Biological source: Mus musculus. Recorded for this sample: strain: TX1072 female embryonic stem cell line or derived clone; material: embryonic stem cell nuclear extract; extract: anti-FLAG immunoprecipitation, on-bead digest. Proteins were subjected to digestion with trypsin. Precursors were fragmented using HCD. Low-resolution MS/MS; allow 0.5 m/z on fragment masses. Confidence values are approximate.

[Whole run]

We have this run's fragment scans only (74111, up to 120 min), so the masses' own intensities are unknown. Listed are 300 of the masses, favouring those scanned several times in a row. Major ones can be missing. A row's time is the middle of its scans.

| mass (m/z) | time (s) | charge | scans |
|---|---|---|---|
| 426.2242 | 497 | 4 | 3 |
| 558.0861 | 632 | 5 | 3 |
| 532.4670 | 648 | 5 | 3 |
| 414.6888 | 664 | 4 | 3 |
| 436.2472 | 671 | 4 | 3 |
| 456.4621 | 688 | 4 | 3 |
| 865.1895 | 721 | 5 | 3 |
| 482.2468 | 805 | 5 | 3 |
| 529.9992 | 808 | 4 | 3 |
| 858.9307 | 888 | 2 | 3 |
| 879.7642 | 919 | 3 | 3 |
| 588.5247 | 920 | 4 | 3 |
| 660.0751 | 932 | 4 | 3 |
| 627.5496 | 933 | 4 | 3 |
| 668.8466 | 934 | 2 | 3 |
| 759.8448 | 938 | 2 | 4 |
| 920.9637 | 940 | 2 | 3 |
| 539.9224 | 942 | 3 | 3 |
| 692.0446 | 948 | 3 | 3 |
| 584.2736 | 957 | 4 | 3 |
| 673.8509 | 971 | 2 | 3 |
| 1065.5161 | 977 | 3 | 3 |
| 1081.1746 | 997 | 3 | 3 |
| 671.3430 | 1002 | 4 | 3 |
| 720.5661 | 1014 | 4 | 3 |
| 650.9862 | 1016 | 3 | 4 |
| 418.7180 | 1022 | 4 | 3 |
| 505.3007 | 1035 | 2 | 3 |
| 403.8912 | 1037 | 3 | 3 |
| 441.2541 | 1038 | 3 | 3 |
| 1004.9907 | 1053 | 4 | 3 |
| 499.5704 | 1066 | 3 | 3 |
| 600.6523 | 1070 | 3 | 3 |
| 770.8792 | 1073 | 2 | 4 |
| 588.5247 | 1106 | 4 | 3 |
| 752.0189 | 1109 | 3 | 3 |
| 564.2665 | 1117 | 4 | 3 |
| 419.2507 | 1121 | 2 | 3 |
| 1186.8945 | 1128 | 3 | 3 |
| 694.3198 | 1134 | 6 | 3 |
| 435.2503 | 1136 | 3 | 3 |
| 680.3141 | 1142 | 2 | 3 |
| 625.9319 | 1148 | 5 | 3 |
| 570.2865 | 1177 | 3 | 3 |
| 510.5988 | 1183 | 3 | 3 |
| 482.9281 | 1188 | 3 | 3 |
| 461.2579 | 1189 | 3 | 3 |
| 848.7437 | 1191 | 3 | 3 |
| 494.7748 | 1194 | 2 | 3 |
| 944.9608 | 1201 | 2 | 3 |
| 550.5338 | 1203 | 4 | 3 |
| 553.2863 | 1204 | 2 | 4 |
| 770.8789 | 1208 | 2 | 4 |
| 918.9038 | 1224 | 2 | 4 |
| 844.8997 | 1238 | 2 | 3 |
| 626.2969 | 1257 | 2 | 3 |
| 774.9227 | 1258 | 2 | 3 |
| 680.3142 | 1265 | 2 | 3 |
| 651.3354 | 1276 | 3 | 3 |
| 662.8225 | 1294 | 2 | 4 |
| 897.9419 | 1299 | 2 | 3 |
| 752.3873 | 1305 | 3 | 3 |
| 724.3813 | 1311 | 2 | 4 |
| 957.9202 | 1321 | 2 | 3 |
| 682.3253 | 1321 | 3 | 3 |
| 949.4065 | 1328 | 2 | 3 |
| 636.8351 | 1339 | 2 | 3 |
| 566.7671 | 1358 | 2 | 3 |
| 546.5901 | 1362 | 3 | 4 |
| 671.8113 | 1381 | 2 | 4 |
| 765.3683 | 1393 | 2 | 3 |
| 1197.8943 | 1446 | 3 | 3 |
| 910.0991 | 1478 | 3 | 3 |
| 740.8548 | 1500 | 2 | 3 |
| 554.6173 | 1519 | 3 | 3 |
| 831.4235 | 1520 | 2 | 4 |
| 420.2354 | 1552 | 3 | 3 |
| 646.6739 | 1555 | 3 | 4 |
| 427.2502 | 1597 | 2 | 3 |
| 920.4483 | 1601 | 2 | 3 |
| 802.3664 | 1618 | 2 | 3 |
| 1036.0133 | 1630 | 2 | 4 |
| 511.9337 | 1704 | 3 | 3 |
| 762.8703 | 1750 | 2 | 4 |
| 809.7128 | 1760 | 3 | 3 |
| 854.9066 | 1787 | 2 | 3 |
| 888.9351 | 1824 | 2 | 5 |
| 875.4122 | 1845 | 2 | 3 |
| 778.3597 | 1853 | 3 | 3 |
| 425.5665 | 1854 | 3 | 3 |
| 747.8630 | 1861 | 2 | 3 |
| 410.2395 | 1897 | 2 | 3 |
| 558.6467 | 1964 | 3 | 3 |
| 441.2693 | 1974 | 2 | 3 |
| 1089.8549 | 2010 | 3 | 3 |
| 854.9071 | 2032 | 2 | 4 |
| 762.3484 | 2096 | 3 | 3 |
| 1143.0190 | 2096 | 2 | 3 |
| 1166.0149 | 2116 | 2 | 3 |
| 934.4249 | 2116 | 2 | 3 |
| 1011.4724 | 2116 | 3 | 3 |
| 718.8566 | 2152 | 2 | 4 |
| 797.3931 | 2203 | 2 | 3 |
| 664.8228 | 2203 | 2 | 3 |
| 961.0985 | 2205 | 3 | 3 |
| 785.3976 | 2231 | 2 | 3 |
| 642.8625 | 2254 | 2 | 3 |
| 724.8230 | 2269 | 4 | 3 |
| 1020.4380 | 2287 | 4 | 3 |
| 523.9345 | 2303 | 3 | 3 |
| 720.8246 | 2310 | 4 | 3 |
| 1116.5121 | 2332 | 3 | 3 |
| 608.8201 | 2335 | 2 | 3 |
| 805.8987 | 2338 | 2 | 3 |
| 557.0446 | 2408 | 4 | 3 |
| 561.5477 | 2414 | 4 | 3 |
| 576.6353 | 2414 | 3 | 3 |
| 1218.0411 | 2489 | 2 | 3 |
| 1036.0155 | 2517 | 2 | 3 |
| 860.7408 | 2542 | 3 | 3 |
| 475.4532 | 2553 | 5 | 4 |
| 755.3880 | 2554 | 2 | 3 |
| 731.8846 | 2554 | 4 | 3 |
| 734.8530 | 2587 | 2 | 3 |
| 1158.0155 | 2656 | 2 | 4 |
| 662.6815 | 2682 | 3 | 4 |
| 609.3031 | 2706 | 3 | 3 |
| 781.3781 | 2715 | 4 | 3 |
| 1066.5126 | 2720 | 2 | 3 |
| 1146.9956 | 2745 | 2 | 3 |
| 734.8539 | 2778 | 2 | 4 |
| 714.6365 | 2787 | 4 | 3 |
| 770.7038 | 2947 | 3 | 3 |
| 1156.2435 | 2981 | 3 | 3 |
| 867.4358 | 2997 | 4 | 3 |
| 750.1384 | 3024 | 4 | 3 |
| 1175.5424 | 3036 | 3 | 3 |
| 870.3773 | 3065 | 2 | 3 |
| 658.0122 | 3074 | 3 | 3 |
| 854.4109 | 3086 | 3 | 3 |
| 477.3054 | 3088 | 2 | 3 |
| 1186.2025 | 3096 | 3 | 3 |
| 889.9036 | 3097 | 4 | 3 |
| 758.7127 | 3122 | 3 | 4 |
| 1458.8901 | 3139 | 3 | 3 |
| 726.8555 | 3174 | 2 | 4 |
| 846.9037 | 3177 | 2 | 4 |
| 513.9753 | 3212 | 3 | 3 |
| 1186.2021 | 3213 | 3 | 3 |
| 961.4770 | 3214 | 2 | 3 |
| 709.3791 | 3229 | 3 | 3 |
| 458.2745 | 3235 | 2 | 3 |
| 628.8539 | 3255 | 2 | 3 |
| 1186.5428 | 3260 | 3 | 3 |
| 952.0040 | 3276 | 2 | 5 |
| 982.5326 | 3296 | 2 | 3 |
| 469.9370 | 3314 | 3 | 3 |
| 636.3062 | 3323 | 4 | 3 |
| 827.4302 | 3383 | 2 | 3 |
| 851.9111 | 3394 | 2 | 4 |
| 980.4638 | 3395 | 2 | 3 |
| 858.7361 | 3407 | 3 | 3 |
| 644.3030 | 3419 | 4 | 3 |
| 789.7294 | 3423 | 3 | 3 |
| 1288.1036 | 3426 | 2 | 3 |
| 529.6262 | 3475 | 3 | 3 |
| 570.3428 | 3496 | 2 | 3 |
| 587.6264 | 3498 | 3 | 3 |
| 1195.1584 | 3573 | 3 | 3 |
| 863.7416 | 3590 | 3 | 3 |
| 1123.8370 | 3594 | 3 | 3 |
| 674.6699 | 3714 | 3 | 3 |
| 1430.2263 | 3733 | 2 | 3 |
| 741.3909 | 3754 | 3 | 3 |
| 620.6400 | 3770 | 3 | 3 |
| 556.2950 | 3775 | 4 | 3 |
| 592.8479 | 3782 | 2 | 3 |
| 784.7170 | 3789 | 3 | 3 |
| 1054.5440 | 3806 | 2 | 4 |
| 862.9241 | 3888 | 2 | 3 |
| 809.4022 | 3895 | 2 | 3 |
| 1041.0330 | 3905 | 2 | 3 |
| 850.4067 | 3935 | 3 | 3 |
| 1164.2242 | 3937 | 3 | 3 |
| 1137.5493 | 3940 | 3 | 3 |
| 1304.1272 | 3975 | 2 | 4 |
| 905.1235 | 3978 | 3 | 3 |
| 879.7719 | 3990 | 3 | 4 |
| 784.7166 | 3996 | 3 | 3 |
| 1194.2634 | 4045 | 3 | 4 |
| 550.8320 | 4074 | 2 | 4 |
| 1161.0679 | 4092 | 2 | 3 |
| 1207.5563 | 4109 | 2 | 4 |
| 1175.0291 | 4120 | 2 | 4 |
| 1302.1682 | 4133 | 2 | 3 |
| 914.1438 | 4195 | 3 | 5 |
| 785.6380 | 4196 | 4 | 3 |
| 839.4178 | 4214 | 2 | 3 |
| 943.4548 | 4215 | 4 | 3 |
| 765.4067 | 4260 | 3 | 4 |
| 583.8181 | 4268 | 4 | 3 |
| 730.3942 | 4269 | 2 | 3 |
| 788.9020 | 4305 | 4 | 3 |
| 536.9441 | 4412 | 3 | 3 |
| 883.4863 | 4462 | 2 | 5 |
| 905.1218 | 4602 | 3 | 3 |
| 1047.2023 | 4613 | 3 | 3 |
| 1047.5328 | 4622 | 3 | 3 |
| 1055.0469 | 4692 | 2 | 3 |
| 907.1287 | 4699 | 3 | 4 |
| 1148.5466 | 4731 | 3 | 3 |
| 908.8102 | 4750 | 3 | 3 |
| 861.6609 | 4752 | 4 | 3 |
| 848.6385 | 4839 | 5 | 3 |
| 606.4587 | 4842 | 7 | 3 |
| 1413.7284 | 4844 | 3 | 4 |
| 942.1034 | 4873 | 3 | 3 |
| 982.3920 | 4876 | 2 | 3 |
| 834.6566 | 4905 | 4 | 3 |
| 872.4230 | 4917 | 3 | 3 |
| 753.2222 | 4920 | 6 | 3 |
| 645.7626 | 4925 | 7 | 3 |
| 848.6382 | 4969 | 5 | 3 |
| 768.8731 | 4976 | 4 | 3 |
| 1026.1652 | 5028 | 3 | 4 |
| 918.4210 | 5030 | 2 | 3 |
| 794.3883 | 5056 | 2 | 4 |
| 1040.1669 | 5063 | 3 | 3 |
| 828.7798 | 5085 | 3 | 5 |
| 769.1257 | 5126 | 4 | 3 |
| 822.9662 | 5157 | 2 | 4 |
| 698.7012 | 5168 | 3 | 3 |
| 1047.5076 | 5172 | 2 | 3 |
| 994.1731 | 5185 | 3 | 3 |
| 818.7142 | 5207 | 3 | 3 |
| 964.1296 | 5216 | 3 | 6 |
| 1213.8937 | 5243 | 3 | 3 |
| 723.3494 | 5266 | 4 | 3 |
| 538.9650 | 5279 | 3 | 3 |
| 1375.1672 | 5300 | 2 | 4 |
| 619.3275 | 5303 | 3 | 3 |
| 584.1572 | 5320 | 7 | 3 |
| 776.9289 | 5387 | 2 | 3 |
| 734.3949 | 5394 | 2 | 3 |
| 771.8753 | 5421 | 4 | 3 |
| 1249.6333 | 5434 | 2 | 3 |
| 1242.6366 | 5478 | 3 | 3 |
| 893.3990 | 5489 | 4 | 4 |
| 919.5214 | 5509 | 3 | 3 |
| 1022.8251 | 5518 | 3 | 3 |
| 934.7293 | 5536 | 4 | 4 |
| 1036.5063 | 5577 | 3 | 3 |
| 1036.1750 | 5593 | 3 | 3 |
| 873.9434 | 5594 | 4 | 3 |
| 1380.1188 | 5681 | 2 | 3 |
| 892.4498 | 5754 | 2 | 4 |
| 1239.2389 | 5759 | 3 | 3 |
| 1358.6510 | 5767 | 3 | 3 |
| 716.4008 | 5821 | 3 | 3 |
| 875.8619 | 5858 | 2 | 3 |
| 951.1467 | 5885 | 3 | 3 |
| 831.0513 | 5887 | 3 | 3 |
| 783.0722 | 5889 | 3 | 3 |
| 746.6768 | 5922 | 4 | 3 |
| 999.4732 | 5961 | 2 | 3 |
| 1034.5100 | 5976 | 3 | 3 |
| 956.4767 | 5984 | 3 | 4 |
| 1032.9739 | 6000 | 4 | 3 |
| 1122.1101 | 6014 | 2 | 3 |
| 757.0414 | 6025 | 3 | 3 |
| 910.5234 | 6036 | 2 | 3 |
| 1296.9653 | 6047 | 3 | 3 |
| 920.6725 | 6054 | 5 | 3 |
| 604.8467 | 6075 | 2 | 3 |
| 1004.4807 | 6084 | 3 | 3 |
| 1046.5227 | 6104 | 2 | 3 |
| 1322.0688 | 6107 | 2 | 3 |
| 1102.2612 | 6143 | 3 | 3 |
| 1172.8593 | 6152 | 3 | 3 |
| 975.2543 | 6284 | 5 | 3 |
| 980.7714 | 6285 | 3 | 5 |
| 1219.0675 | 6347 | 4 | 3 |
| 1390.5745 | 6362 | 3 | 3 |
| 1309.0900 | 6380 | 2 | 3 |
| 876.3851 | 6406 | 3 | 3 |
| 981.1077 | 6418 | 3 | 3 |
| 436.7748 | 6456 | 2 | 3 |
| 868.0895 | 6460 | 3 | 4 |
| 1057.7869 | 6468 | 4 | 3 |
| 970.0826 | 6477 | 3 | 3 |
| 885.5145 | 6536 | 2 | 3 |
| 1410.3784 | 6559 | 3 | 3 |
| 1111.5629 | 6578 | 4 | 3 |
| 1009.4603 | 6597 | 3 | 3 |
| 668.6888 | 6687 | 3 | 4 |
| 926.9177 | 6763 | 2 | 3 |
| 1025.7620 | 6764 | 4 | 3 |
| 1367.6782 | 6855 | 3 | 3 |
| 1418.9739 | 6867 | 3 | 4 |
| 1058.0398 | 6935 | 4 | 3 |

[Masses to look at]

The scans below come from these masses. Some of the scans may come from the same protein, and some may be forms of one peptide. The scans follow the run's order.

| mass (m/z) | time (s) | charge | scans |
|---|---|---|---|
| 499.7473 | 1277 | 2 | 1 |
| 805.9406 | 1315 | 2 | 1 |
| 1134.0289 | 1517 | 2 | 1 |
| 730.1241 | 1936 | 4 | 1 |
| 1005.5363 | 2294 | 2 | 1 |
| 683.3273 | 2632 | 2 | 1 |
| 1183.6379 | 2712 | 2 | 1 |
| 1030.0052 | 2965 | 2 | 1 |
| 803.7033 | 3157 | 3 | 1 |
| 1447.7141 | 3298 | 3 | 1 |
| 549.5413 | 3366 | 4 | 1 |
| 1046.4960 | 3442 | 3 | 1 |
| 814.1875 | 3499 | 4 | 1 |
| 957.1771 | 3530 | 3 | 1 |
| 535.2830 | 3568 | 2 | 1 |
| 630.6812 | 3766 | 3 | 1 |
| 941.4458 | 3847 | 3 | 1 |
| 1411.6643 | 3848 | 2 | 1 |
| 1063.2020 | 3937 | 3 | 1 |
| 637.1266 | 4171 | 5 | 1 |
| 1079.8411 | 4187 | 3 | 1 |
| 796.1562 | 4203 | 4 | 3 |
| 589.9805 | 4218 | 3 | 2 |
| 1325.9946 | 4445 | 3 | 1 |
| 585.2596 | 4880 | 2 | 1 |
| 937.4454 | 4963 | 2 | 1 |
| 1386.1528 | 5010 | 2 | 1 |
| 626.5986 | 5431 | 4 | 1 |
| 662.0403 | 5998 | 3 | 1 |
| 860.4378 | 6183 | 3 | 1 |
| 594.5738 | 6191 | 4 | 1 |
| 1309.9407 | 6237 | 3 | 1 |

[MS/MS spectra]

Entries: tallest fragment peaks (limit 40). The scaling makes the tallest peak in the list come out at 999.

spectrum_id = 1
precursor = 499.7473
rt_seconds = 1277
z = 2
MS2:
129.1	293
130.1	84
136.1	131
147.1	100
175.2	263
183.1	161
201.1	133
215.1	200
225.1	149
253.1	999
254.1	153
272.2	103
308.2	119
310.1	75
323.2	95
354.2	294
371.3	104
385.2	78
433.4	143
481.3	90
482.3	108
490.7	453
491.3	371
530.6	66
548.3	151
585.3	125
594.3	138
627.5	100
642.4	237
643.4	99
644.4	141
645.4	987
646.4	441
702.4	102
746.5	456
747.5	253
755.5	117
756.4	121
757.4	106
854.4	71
Marked peaks: -
Peptide call: no reliable match

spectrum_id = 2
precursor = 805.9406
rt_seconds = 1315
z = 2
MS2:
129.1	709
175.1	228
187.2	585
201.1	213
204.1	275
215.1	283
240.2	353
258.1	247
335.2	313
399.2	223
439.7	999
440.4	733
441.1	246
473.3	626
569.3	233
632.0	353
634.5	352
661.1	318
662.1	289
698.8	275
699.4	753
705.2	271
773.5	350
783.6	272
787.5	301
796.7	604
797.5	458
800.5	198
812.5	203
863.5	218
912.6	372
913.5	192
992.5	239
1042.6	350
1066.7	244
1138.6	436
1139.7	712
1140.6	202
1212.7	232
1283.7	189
Marked peaks: 473.3 y4+, 699.4 y6+, 812.5 y7+, 1042.6 y9+, 1212.7 y11+, 1283.7 y12+, 399.2 b4+, 569.3 b6+, 912.6 b9+, 1138.6 b11+, 129.1 y1-H2O+, 992.5 b10-NH3+, 796.7 p-H2O++, 913.5 b9+ iso1
Peptide call: KAQAGITELPEPQTK 99%

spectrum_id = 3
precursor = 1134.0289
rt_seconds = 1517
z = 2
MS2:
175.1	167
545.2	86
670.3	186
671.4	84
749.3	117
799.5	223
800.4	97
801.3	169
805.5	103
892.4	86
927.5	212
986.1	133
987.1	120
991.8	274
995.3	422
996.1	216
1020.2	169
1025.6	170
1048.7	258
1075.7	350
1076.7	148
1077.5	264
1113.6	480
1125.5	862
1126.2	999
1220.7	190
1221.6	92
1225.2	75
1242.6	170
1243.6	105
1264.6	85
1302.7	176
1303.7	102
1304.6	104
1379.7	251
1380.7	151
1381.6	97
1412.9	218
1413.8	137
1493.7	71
Marked peaks: 175.1 y1+, 670.3 y6+, 799.5 y7+, 927.5 y8+, 1113.6 y9+, 1242.6 y10+, 1379.7 y11+, 892.4 y14++, 991.8 y16++, 1020.2 y17++, 1048.7 y18++, 1025.6 b10+, 1125.5 p-H2O++, 671.4 y6+ iso1, 800.4 y7+ iso1, 1243.6 y10+ iso1, 1380.7 y11+ iso1
Peptide call: NGGGPTYQLHEWKESTSYGR 99%

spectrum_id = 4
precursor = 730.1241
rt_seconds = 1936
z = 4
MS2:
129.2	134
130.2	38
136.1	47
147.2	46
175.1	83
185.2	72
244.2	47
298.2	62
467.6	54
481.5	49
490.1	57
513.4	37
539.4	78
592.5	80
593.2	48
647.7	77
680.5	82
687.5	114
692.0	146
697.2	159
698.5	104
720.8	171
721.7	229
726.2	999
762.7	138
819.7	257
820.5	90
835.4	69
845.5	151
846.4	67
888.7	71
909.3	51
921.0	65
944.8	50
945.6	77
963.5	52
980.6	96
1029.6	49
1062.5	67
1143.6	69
Marked peaks: 175.1 y1+, 539.4 y9++, 697.2 y12++, 762.7 y13++, 819.7 y14++, 592.5 y15+++, 980.6 y17++, 692.0 y18+++, 244.2 b2+, 845.5 b8+, 1029.6 b10+, 1143.6 b11+, 921.0 b17++, 298.2 b3-NH3+, 129.2 a1+, 846.4 b8+ iso1
Peptide call: RSATINSDIANHNMVSEVPPERPNIR 90%

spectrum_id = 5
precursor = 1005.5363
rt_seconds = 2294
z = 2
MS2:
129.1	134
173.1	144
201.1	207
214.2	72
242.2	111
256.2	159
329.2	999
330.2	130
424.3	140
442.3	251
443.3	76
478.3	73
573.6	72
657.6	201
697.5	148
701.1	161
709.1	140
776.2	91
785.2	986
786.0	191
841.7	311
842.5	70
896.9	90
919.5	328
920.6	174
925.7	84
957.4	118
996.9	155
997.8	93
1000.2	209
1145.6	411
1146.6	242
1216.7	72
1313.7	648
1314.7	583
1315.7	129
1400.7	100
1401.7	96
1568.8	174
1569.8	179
Marked peaks: 478.3 y4+, 919.5 y8+, 1145.6 y10+, 573.6 y10++, 1216.7 y11+, 1313.7 y12+, 657.6 y12++, 1400.7 y13+, 701.1 y13++, 1568.8 y15+, 785.2 y15++, 841.7 y16++, 201.1 b2+, 329.2 b3+, 442.3 b4+, 697.5 b7+, 129.1 y1-H2O+, 424.3 b4-H2O+, 173.1 a2+, 996.9 p-H2O++, 443.3 b4+ iso1, 920.6 y8+ iso1, 1146.6 y10+ iso1, 1314.7 y12+ iso1, 1401.7 y13+ iso1, 1569.8 y15+ iso1
Peptide call: SLQLPASPAPEPSTRPAYK 99%

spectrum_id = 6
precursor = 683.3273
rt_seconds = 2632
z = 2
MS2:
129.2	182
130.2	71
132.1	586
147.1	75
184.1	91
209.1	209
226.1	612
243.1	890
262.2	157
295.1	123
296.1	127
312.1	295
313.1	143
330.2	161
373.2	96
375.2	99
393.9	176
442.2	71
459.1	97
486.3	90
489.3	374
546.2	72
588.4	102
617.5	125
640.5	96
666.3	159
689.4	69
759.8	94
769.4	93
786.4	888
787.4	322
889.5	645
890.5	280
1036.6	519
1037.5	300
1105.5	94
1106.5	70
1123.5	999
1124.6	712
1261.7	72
Marked peaks: 147.1 y1+, 262.2 y2+, 375.2 y3+, 489.3 y4+, 588.4 y5+, 689.4 y6+, 786.4 y7+, 393.9 y7++, 889.5 y8+, 1036.6 y9+, 1123.5 y10+, 243.1 b2+, 330.2 b3+, 129.2 y1-H2O+, 769.4 y7-NH3+, 1105.5 y10-H2O+, 617.5 y11-H2O++, 226.1 b2-NH3+, 312.1 b3-H2O+, 459.1 b4-H2O+, 787.4 y7+ iso1, 890.5 y8+ iso1, 1037.5 y9+ iso1, 1124.6 y10+ iso1
Peptide call: NQSFCPTVNLDK 99%

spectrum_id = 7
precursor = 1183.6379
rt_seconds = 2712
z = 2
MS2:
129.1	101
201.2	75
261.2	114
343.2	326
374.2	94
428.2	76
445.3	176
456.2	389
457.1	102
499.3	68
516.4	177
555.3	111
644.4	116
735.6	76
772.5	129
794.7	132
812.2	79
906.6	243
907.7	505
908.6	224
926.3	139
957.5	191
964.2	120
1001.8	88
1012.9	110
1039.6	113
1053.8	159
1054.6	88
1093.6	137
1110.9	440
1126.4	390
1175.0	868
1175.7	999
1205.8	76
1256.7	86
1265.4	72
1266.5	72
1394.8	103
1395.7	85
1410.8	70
Marked peaks: 261.2 y2+, 374.2 y3+, 445.3 y4+, 516.4 y5+, 644.4 y6+, 772.5 y7+, 906.6 y16++, 1012.9 y18++, 1126.4 y20++, 343.2 b3+, 456.2 b4+, 555.3 b5+, 1394.8 b12+, 926.3 b16++, 1053.8 b19++, 1110.9 b20++, 129.1 y1-H2O+, 499.3 y5-NH3+, 735.6 b7-H2O+, 201.2 a2+, 1175.0 p-H2O++, 457.1 b4+ iso1, 1395.7 b12+ iso1
Peptide call: DINLVPTRQEVEAEKQAALNK 99%

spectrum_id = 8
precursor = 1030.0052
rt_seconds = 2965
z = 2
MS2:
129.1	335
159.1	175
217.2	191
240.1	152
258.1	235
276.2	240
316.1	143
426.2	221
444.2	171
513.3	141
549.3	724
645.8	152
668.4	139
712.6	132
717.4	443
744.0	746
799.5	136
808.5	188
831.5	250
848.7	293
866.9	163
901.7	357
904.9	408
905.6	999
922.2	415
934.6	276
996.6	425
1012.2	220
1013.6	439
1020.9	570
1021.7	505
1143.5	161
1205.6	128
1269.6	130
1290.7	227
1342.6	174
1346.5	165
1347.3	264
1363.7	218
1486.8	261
Marked peaks: 717.4 y7+, 831.5 y8+, 1205.6 y12+, 1363.7 y14+, 848.7 y17++, 922.2 y18++, 217.2 b2+, 1342.6 b13+, 129.1 y1-H2O+, 276.2 y2-H2O+, 668.4 a6+, 549.3 y5+ or b5+, 1020.9 p-H2O++
Peptide call: SEFKGFGTSSSLNPAPSAFK 90%

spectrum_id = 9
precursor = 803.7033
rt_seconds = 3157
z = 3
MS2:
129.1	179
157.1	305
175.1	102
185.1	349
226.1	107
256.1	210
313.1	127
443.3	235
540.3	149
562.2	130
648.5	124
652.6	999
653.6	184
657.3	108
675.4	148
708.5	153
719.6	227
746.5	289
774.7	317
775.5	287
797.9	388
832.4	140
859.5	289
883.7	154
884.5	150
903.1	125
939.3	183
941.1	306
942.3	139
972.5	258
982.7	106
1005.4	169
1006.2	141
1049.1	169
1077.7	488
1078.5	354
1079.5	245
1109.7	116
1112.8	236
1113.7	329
Marked peaks: 175.1 y1+, 562.2 y5+, 675.4 y6+, 746.5 y7+, 859.5 y8+, 972.5 y9+, 1109.7 y10+, 652.6 y12++, 883.7 y16++, 941.1 y17++, 1005.4 y18++, 1049.1 y19++, 1077.7 y20++, 1112.8 y21++, 185.1 b2+, 256.1 b3+, 313.1 b4+, 719.6 b14++, 657.3 y6-H2O+, 157.1 a2+ or y1-H2O+, 774.7 y14++ or y22+++, 832.4 b16++ or y15++, 797.9 p-H2O+++
Peptide call: SPAGSEDCDDEPPHLIALSSVNR 99%

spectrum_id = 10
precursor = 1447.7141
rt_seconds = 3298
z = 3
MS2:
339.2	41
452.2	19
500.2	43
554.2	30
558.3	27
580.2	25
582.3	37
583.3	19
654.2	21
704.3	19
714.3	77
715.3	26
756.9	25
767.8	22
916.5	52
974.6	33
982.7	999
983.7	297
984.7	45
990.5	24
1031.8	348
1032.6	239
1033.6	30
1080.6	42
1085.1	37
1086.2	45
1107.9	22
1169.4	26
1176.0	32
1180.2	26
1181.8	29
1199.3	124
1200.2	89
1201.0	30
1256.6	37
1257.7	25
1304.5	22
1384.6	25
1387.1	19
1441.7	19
Marked peaks: -
Peptide call: none found

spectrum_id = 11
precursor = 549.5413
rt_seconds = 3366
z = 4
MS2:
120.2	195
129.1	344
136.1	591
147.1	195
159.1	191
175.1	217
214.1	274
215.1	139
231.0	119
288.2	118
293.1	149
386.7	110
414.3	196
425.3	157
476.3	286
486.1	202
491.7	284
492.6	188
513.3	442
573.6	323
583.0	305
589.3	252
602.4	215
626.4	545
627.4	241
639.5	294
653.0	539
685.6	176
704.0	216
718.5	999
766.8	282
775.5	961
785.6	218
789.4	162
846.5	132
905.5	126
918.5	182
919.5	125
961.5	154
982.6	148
Marked peaks: 175.1 y1+, 288.2 y2+, 425.3 y3+, 905.5 y7+, 583.0 y9++, 639.5 y10++, 704.0 y11++, 785.6 y12++, 414.3 b3+, 513.3 b4+, 626.4 b5+, 789.4 b6+, 918.5 b7+, 129.1 a1+, 136.1 Y immonium, 627.4 b5+ iso1, 919.5 b7+ iso1
Peptide call: RQEVIYELMQTELHHIR 99%

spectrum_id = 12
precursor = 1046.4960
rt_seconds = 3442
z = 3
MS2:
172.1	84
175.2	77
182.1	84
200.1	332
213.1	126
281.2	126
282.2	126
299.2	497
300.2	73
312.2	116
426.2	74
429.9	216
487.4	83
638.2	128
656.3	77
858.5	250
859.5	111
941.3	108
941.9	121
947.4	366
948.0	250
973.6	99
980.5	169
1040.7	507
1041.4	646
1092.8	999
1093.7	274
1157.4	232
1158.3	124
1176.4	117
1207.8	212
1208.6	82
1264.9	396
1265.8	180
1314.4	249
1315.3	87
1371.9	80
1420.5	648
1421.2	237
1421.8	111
Marked peaks: 175.2 y1+, 858.5 y7+, 429.9 y7++, 973.6 y8+, 487.4 y8++, 638.2 y10++, 1092.8 y18++, 1157.4 y19++, 1207.8 y20++, 1264.9 y21++, 1314.4 y22++, 1371.9 y23++, 1420.5 y24++, 947.4 y24+++, 980.5 y25+++, 200.1 b2+, 299.2 b3+, 182.1 b2-H2O+, 281.2 b3-H2O+, 172.1 a2+, 1040.7 p-H2O+++, 859.5 y7+ iso1
Peptide call: QAVPDVNTEPSQNEQIIWDDPTAREER 90%

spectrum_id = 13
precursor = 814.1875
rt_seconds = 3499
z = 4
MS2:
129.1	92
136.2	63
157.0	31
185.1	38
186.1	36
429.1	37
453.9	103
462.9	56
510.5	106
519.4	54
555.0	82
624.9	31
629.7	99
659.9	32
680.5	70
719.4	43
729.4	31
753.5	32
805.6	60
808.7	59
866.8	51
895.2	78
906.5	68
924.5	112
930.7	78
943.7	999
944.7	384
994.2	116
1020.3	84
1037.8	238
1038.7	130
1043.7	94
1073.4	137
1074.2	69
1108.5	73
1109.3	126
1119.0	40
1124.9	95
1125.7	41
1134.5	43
Marked peaks: -
Peptide call: no confident match

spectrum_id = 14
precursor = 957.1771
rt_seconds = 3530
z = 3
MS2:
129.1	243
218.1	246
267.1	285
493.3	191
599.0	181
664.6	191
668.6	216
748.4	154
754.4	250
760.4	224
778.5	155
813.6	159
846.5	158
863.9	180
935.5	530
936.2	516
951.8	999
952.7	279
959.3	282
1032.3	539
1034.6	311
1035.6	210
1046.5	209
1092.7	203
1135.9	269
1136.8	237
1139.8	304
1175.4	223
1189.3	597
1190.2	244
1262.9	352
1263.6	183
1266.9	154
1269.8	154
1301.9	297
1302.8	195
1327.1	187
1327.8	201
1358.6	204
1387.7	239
Marked peaks: 218.1 y2+, 493.3 y4+, 1092.7 y10+, 668.6 y12++, 1032.3 b20++, 1139.8 b22++, 760.4 b22+++, 1189.3 b23++, 1262.9 b24++, 1327.1 b25++, 129.1 a1+ or y1-H2O+
Peptide call: RIPSAVSSPLNSPLDRSGIDNTVFQAK 90%

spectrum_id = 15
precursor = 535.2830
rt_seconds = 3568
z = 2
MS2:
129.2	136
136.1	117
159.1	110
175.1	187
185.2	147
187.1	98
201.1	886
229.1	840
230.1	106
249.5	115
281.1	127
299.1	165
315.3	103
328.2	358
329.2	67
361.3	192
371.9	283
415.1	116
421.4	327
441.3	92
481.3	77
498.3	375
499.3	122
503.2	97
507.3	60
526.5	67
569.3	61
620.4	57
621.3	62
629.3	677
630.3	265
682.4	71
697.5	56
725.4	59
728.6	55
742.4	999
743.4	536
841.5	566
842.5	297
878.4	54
Marked peaks: 175.1 y1+, 361.3 y2+, 498.3 y3+, 629.3 y4+, 315.3 y4++, 742.4 y5+, 371.9 y5++, 841.5 y6+, 421.4 y6++, 229.1 b2+, 328.2 b3+, 441.3 b4+, 481.3 y3-NH3+, 725.4 y5-NH3+, 878.4 b7-NH3+, 201.1 a2+, 526.5 p-H2O++, 159.1 W immonium, 499.3 y3+ iso1, 630.3 y4+ iso1, 743.4 y5+ iso1, 842.5 y6+ iso1
Peptide call: DLVLMHWR 99%

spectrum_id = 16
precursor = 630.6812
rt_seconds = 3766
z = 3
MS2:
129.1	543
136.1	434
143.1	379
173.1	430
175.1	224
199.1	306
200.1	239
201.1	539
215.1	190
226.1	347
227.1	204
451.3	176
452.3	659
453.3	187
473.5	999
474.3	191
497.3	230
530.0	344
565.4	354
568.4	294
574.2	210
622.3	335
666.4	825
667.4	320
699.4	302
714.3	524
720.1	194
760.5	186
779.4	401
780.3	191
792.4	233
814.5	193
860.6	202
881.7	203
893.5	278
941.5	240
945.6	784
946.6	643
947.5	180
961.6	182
Marked peaks: 452.3 y4+, 565.4 y5+, 666.4 y6+, 779.4 y7+, 893.5 y8+, 860.6 y16++, 574.2 y16+++, 497.3 b5+, 720.1 b14++, 129.1 y1-H2O+, 143.1 a2+, 453.3 y4+ iso1, 780.3 y7+ iso1
Peptide call: GLPQTAVCNLNITLPAHK 99%

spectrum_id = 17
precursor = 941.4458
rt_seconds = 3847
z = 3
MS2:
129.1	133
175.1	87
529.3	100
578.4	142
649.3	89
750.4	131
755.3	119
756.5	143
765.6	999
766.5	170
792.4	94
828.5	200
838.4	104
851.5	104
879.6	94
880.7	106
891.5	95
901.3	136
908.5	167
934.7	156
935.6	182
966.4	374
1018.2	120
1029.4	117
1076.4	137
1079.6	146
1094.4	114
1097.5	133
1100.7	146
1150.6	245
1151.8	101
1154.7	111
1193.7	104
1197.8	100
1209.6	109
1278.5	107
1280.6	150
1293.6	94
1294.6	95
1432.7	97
Marked peaks: 649.3 y6+, 750.4 y7+, 851.5 y8+, 1079.6 y10+, 1150.6 y11+, 1432.7 y14+, 765.6 y15++, 879.6 y17++, 175.1 b2+, 838.4 b9+, 1293.6 b14+, 129.1 y1-H2O+, 756.5 y15-H2O++, 529.3 b6-H2O+, 891.5 b10-H2O+, 792.4 b17-H2O++, 966.4 y9+ or b11+, 935.6 p-H2O+++, 1294.6 b14+ iso1
Peptide call: SSPAGFSFGAGVNNPPNAAIDTTATSENK 90%

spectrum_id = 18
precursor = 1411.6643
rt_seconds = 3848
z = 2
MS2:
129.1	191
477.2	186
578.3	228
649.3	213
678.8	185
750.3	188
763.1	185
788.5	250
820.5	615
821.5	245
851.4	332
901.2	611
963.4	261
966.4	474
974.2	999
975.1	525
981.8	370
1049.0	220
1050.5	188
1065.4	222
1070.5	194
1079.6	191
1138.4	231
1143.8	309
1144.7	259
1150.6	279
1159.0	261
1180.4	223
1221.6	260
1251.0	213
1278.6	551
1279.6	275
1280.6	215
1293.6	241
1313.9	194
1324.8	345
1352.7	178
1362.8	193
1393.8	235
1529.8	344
The same neutral mass as scan 17, at another charge and at about the same time. The peaks in common include that scan's b14+, y6+, y7+, y8+, y10+ and y11+.
Marked peaks: 477.2 y4+, 578.3 y5+, 649.3 y6+, 750.3 y7+, 851.4 y8+, 1079.6 y10+, 1150.6 y11+, 1221.6 y12+, 1529.8 y15+, 1324.8 y27++, 1065.4 b12+, 1293.6 b14+, 129.1 y1-H2O+, 966.4 y9+ or b11+
Peptide call: SSPAGFSFGAGVNNPPNAAIDTTATSENK 90%

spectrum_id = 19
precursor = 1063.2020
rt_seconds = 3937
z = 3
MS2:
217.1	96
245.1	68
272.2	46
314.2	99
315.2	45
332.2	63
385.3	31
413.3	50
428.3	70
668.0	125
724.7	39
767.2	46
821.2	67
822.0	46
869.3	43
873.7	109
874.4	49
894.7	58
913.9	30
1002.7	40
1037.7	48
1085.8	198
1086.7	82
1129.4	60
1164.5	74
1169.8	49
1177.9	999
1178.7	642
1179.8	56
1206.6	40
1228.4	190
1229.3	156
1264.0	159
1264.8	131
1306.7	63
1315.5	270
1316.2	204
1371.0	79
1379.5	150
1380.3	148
Marked peaks: 428.3 y3+, 668.0 y12++, 767.2 y14++, 894.7 y17++, 1085.8 y21++, 1129.4 y22++, 1177.9 y23++, 1228.4 y24++, 1264.0 y25++, 1315.5 y26++, 1379.5 y27++, 245.1 b2+, 332.2 b3+, 314.2 b3-H2O+, 413.3 b4-H2O+, 217.1 a2+
Peptide call: MLSVQCATPSPPTSPASPTPPVNPLSSDRPR 99%

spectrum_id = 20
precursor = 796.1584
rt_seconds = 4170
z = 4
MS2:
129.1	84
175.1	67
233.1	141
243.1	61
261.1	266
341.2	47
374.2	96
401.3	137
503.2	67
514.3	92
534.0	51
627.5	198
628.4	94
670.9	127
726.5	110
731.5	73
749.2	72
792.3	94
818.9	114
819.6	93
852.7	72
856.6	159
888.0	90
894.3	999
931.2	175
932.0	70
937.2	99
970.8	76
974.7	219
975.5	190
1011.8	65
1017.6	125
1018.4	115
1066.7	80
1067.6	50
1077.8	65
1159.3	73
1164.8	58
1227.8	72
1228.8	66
Marked peaks: 175.1 y1+, 401.3 y3+, 514.3 y4+, 627.5 y5+, 726.5 y6+, 1066.7 y9+, 534.0 y9++, 749.2 y13++, 856.6 y15++, 970.8 y17++, 1077.8 y19++, 1159.3 y20++, 1227.8 y21++, 818.9 y21+++, 894.3 y23+++, 937.2 y24+++, 974.7 y25+++, 1017.6 y26+++, 261.1 b2+, 374.2 b3+, 503.2 b4+, 1164.8 b20++, 243.1 b2-H2O+, 233.1 a2+, 931.2 y24-H2O+++ or y24-NH3+++, 628.4 y5+ iso1, 1067.6 y9+ iso1
Peptide call: MELEPQHYDVDISKELSTPDKVLIPER 99%

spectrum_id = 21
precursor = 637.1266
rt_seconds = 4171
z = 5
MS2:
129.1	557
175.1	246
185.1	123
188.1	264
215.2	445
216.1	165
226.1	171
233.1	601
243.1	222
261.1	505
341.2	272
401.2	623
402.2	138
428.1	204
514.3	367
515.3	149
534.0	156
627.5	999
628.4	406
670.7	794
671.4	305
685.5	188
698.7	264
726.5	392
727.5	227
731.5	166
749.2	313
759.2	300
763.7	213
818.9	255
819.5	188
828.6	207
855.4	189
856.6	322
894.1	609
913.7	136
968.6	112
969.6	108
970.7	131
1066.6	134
The same neutral mass as scan 20, at another charge and at about the same time. Shared peaks include that scan's y6+, y9+, y9++, y13++, y15++, y17++, y21+++ and y23+++.
Marked peaks: 175.1 y1+, 401.2 y3+, 514.3 y4+, 627.5 y5+, 726.5 y6+, 969.6 y8+, 1066.6 y9+, 534.0 y9++, 749.2 y13++, 856.6 y15++, 970.7 y17++, 818.9 y21+++, 894.1 y23+++, 261.1 b2+, 243.1 b2-H2O+, 233.1 a2+, 402.2 y3+ iso1, 515.3 y4+ iso1, 628.4 y5+ iso1, 727.5 y6+ iso1
Peptide call: MELEPQHYDVDISKELSTPDKVLIPER 99%

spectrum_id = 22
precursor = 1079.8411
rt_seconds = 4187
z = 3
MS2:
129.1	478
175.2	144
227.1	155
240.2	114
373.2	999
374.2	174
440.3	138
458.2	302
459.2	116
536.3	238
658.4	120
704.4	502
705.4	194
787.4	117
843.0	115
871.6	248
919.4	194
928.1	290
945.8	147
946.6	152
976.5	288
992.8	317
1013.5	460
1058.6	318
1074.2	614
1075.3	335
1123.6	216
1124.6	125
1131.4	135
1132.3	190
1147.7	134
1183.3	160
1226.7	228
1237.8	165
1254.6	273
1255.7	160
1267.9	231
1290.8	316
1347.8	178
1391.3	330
Marked peaks: 373.2 y3+, 536.3 y4+, 704.4 y6+, 919.4 y8+, 976.5 y9+, 1123.6 y10+, 1254.6 y11+, 1290.8 y23++, 1013.5 y27+++, 458.2 b4+, 658.4 b6+, 787.4 b7+, 871.6 b16++, 928.1 b17++, 992.8 b18++, 1131.4 b20++, 1267.9 b23++, 129.1 y1-H2O+, 440.3 b4-H2O+, 1074.2 p-H2O+++, 374.2 y3+ iso1, 459.2 b4+ iso1, 705.4 y6+ iso1, 1124.6 y10+ iso1, 1255.7 y11+ iso1
Peptide call: AEKESLESALMGTHQELEMFGSQPAYPEK 99%

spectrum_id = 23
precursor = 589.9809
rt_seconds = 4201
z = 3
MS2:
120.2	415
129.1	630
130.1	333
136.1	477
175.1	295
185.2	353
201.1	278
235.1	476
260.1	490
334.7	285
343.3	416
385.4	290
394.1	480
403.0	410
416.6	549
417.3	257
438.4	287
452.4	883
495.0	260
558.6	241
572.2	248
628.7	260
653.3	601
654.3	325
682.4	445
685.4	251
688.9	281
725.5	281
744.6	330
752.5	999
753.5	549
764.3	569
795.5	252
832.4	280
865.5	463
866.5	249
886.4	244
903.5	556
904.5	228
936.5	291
Marked peaks: 260.1 y2+, 653.3 y5+, 752.5 y6+, 865.5 y7+, 936.5 y8+, 495.0 y12+++, 685.4 b6+, 343.3 b6++, 832.4 b7+, 416.6 b7++, 903.5 b8+, 452.4 b8++, 558.6 b10++, 129.1 y1-H2O+, 886.4 b8-NH3+, 120.2 F immonium, 654.3 y5+ iso1, 753.5 y6+ iso1, 866.5 y7+ iso1, 904.5 b8+ iso1
Peptide call: KGTHFNFAIVFMDLK 90%

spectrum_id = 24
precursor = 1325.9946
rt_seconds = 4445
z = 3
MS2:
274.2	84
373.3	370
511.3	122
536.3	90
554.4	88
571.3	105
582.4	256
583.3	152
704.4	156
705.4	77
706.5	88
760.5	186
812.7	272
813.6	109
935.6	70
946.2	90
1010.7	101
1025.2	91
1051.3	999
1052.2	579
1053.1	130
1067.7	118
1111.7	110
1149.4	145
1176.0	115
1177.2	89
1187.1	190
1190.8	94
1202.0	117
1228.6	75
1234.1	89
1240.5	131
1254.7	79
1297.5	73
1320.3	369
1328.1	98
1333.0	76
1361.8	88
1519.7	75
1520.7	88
Marked peaks: 373.3 y3+, 536.3 y4+, 704.4 y6+, 946.2 y16++, 1025.2 y18++, 582.4 b5+, 1111.7 b20++, 1176.0 b21++, 1240.5 b22++, 1202.0 b32+++, 1234.1 b33+++, 554.4 a5+, 705.4 y6+ iso1
Peptide call: LVQQLRAEKESLESALMGTHQELEMFGSQPAYPEK via the M+1 peak 70% / LVQQ[Deamidated]LRAEKESLESALMGTHQELEMFGSQPAYPEK 5% / LVQQLRAEKESLESALMGTHQ[Deamidated]ELEMFGSQPAYPEK 5%

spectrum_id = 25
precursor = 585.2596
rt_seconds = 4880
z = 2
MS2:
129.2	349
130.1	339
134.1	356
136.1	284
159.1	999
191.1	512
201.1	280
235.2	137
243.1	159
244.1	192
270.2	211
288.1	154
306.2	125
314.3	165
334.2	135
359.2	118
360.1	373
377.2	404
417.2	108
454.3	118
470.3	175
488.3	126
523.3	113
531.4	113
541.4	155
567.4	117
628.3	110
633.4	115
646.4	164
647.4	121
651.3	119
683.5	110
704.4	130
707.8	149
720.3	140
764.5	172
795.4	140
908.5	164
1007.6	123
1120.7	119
Marked peaks: 134.1 y1+, 191.1 y2+, 377.2 y3+, 288.1 b3+, 417.2 b4+, 488.3 b5+, 646.4 b7+, 359.2 y3-H2O+, 360.1 y3-NH3+, 270.2 b3-H2O+, 470.3 b5-H2O+, 541.4 b6-H2O+, 628.3 b7-H2O+, 159.1 W immonium
Peptide call: SSLEAASFWGD 99%

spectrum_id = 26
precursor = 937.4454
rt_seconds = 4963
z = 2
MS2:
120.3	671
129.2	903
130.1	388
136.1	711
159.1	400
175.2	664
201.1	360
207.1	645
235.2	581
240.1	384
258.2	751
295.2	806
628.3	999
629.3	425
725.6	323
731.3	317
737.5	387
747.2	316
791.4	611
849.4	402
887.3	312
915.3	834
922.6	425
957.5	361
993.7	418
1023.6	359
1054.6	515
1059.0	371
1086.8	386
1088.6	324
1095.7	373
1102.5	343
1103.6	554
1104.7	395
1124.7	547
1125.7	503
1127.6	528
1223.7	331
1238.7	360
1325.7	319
Marked peaks: 295.2 y2+, 957.5 y8+, 1127.6 y10+, 887.3 y16++, 747.2 b7+, 1054.6 b10+, 258.2 b3-H2O+, 120.3 F immonium
Peptide call: TSSLDNEGLHPDLLSFE 90%

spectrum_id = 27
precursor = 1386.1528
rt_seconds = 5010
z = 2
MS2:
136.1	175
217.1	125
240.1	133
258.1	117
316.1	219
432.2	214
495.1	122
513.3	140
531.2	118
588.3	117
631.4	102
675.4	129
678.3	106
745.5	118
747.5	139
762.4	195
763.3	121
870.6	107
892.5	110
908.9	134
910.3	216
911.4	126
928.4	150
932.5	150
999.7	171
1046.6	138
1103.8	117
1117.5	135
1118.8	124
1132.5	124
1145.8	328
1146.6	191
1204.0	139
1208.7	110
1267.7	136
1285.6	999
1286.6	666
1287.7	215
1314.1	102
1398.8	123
Marked peaks: 432.2 y6+, 588.3 y8+, 675.4 y9+, 762.4 y10+, 932.5 y12+, 1046.6 y13+, 1117.5 y14+, 1285.6 y16+, 1398.8 y17+, 258.1 b2+, 678.3 b6+, 928.4 b8+, 1267.7 y16-H2O+, 240.1 b2-H2O+, 910.3 b8-H2O+, 513.3 y7-H2O+ or b5-H2O+, 531.2 b5+ or y7+, 136.1 Y immonium, 763.3 y10+ iso1
Peptide call: EQESGFSYPNFSIPAANGLSSGVGGGGGK 99%

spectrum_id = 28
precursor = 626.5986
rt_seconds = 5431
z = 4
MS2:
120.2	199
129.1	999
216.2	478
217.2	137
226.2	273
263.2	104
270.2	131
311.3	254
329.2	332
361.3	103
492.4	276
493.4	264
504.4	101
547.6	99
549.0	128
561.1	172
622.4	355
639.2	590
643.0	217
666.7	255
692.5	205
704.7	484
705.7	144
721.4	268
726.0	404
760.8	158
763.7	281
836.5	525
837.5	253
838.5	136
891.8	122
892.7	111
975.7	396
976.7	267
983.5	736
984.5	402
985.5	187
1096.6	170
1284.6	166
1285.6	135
Marked peaks: 493.4 y4+, 721.4 y6+, 361.3 y6++, 836.5 y7+, 983.5 y8+, 492.4 y8++, 1096.6 y9+, 549.0 y9++, 1284.6 y11+, 643.0 y11++, 692.5 y12++, 975.7 y17++, 726.0 y19+++, 763.7 y20+++, 216.2 b2+, 329.2 b3+, 504.4 b9++, 561.1 b10++, 639.2 b12++, 704.7 b13++, 760.8 b14++, 129.1 y1-H2O+, 311.3 b3-H2O+, 120.2 F immonium, 837.5 y7+ iso1, 984.5 y8+ iso1, 1285.6 y11+ iso1
Peptide call: SKLPKPVQELVGMIFDVESMKK 99%

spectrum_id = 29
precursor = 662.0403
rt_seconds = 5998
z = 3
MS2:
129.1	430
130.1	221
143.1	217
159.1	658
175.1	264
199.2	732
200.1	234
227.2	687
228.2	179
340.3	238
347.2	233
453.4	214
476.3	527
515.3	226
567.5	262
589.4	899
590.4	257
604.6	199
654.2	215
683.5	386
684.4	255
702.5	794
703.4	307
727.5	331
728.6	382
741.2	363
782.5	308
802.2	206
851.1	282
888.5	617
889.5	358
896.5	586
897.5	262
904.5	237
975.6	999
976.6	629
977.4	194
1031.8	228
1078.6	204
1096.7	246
Marked peaks: 175.1 y1+, 347.2 y3+, 476.3 y4+, 589.4 y5+, 702.5 y6+, 888.5 y7+, 975.6 y8+, 515.3 b4+, 683.5 b6+, 782.5 b7+, 896.5 b8+, 1096.7 b10+, 1078.6 b10-H2O+, 159.1 W immonium, 590.4 y5+ iso1, 703.4 y6+ iso1, 889.5 y7+ iso1, 897.5 b8+ iso1, 976.6 y8+ iso1
Peptide call: KWSLPAVNISWLLETAR 99%

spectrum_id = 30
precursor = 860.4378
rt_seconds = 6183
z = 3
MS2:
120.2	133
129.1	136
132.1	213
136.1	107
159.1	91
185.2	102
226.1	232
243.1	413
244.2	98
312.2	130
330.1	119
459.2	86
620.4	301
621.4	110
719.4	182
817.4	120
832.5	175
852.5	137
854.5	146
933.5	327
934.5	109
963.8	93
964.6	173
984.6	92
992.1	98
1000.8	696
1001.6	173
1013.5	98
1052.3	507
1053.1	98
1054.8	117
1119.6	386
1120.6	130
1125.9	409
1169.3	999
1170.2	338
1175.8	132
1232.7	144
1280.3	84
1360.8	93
Against scan 6, this peptide measures about 1213.65 Da heavier. Recurring here: scan 6's b2+ and b3+. Moved by the same mass, divided by the ion's charge: that scan's y1+ to 1360.8 (y11+ here), y7++ to 1000.8 (y17++ here).
Marked peaks: 620.4 y5+, 719.4 y6+, 832.5 y7+, 933.5 y8+, 1119.6 y9+, 1232.7 y10+, 1360.8 y11+, 1000.8 y17++, 1052.3 y18++, 1125.9 y19++, 1169.3 y20++, 243.1 b2+, 330.1 b3+, 226.1 b2-NH3+, 312.2 b3-H2O+, 459.2 b4-H2O+, 854.5 p-H2O+++, 120.2 F immonium, 159.1 W immonium, 621.4 y5+ iso1, 934.5 y8+ iso1, 1120.6 y9+ iso1
Peptide call: NQSFCPTVNLDKLWTLVSEQTR 99%

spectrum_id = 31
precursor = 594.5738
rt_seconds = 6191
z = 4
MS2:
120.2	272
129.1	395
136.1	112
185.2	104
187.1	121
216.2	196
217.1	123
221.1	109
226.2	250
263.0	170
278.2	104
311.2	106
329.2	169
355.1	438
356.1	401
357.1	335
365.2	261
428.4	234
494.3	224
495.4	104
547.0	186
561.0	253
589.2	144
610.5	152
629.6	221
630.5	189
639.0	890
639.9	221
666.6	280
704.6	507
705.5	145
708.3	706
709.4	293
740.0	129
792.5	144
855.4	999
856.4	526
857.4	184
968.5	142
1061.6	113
Against scan 28, the neutral mass is about 128.10 Da lighter. The peaks in common include that scan's b2+, b3+, b10++, b12++ and b13++. Moved by the same mass, divided by the ion's charge: scan 28's y4+ to 365.2 (y3+ here), y7+ to 708.3 (y6+ here), y8+ to 855.4 (y7+ here), y8++ to 428.4 (y7++ here), y9+ to 968.5 (y8+ here).
Marked peaks: 278.2 y2+, 365.2 y3+, 494.3 y4+, 708.3 y6+, 855.4 y7+, 428.4 y7++, 968.5 y8+, 216.2 b2+, 329.2 b3+, 561.0 b10++, 610.5 b11++, 639.0 b12++, 704.6 b13++, 129.1 y1-H2O+, 311.2 b3-H2O+, 120.2 F immonium, 709.4 y6+ iso1, 856.4 y7+ iso1
Peptide call: SKLPKPVQELVGMIFDVESMK 99%

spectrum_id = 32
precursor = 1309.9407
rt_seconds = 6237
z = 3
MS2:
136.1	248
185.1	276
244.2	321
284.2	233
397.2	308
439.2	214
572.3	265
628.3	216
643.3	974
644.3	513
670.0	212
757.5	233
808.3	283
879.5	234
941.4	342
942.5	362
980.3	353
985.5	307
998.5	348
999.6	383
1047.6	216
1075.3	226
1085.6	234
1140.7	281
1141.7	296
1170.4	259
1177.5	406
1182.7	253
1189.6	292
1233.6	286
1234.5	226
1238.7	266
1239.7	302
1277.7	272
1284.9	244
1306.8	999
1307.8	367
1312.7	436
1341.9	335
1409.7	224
Marked peaks: 244.2 y2+, 643.3 y6+, 757.5 y7+, 941.4 y9+, 998.5 y10+, 670.0 y13++, 397.2 b4+, 284.2 b6++, 985.5 b10-H2O+, 185.1 a2+, 136.1 Y immonium, 644.3 y6+ iso1
Peptide call: LVLAVASDSFPACDTENLETYFDSPDQGPSNPSSQPK via the M+1 peak 55%

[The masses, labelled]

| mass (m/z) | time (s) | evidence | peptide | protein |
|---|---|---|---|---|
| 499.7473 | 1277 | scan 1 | no label | - |
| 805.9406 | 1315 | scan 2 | KAQAGITELPEPQTK | Zdbf2 |
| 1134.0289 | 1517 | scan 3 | NGGGPTYQLHEWKESTSYGR | Plekha6 |
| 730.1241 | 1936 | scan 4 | RSATINSDIANHNMVSEVPPERPNIR | Plekha6 |
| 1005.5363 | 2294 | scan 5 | SLQLPASPAPEPSTRPAYK | Plekha6 |
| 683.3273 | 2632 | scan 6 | NQSFCPTVNLDK | Rpl27a |
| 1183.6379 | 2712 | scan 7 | DINLVPTRQEVEAEKQAALNK | Plekha6 |
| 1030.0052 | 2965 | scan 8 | SEFKGFGTSSSLNPAPSAFK | Nup153 |
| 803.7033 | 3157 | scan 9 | SPAGSEDCDDEPPHLIALSSVNR | Riok2 |
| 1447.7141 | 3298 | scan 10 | no label | - |
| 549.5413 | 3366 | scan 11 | RQEVIYELMQTELHHIR | Akap13 |
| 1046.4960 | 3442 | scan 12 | QAVPDVNTEPSQNEQIIWDDPTAREER | Topbp1 |
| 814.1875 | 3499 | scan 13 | no label | - |
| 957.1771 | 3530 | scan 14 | RIPSAVSSPLNSPLDRSGIDNTVFQAK | Nup153 |
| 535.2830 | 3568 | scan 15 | DLVLMHWR | Dnajc13 |
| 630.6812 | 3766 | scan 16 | GLPQTAVCNLNITLPAHK | Ank3 |
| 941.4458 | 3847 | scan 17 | SSPAGFSFGAGVNNPPNAAIDTTATSENK | Nup153 |
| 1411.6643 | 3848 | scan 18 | SSPAGFSFGAGVNNPPNAAIDTTATSENK | Nup153 |
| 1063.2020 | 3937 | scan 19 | MLSVQCATPSPPTSPASPTPPVNPLSSDRPR | Plekha6 |
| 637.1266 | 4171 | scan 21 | MELEPQHYDVDISKELSTPDKVLIPER | Plekha6 |
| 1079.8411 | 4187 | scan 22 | AEKESLESALMGTHQELEMFGSQPAYPEK | Plekha6 |
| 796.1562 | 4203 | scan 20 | MELEPQHYDVDISKELSTPDKVLIPER | Plekha6 |
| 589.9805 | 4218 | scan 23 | KGTHFNFAIVFMDLK | Sap18 |
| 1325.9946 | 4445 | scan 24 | LVQQLRAEKESLESALMGTHQELEMFGSQPAYPEK via the M+1 peak (uncertain) | Plekha6, if the peptide is right |
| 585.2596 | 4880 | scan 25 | SSLEAASFWGD | Riok2 |
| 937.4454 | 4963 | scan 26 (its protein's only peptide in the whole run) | TSSLDNEGLHPDLLSFE | Predicted gene 7694 (J3QNH8) (rests on one peptide) |
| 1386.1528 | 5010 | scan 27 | EQESGFSYPNFSIPAANGLSSGVGGGGGK | Nup153 |
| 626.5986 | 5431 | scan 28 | SKLPKPVQELVGMIFDVESMKK | Parp1 |
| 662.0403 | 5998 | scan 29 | KWSLPAVNISWLLETAR | Topbp1 |
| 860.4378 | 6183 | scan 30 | NQSFCPTVNLDKLWTLVSEQTR | Rpl27a |
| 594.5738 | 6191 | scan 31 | SKLPKPVQELVGMIFDVESMK | Parp1 |
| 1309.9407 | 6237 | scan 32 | LVLAVASDSFPACDTENLETYFDSPDQGPSNPSSQPK via the M+1 peak (uncertain) | Zdbf2, if the peptide is right |

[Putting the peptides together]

- Scans 3, 4, 5, 7, 19, 20, 21 and 22: 7 peptides of Pleckstrin homology domain-containing family A member 6 (Plekha6, Q7TQG1). These scans cover residues 9-34, 398-417, 630-658, 871-891, 967-985, 1028-1054 and 1133-1163 of its 1173 residues. Scan 24 may belong here too.
- Scans 6 and 30: 2 peptides of Large ribosomal subunit protein uL15 (Rpl27a, P14115). These scans cover residues 66-87 of its 148 residues.
- Scans 8, 14, 17, 18 and 27: 4 peptides of Nuclear pore complex protein Nup153 (Nup153, E9Q3G8). These scans cover residues 328-354, 419-447, 874-893 and 1006-1034 of its 1462 residues.
- Scans 9 and 25: 2 peptides of Serine/threonine-protein kinase RIO2 (Riok2, Q9CQS5). These scans cover residues 433-455 and 537-547 of its 547 residues.
- Scans 12 and 29: 2 peptides of DNA topoisomerase 2-binding protein 1 (Topbp1, Q6ZQF0). These scans cover residues 713-729 and 1130-1156 of its 1515 residues.
- Scans 28 and 31: 2 peptides of Poly [ADP-ribose] polymerase (Parp1, Q921K2). These scans cover residues 663-684 of its 1014 residues.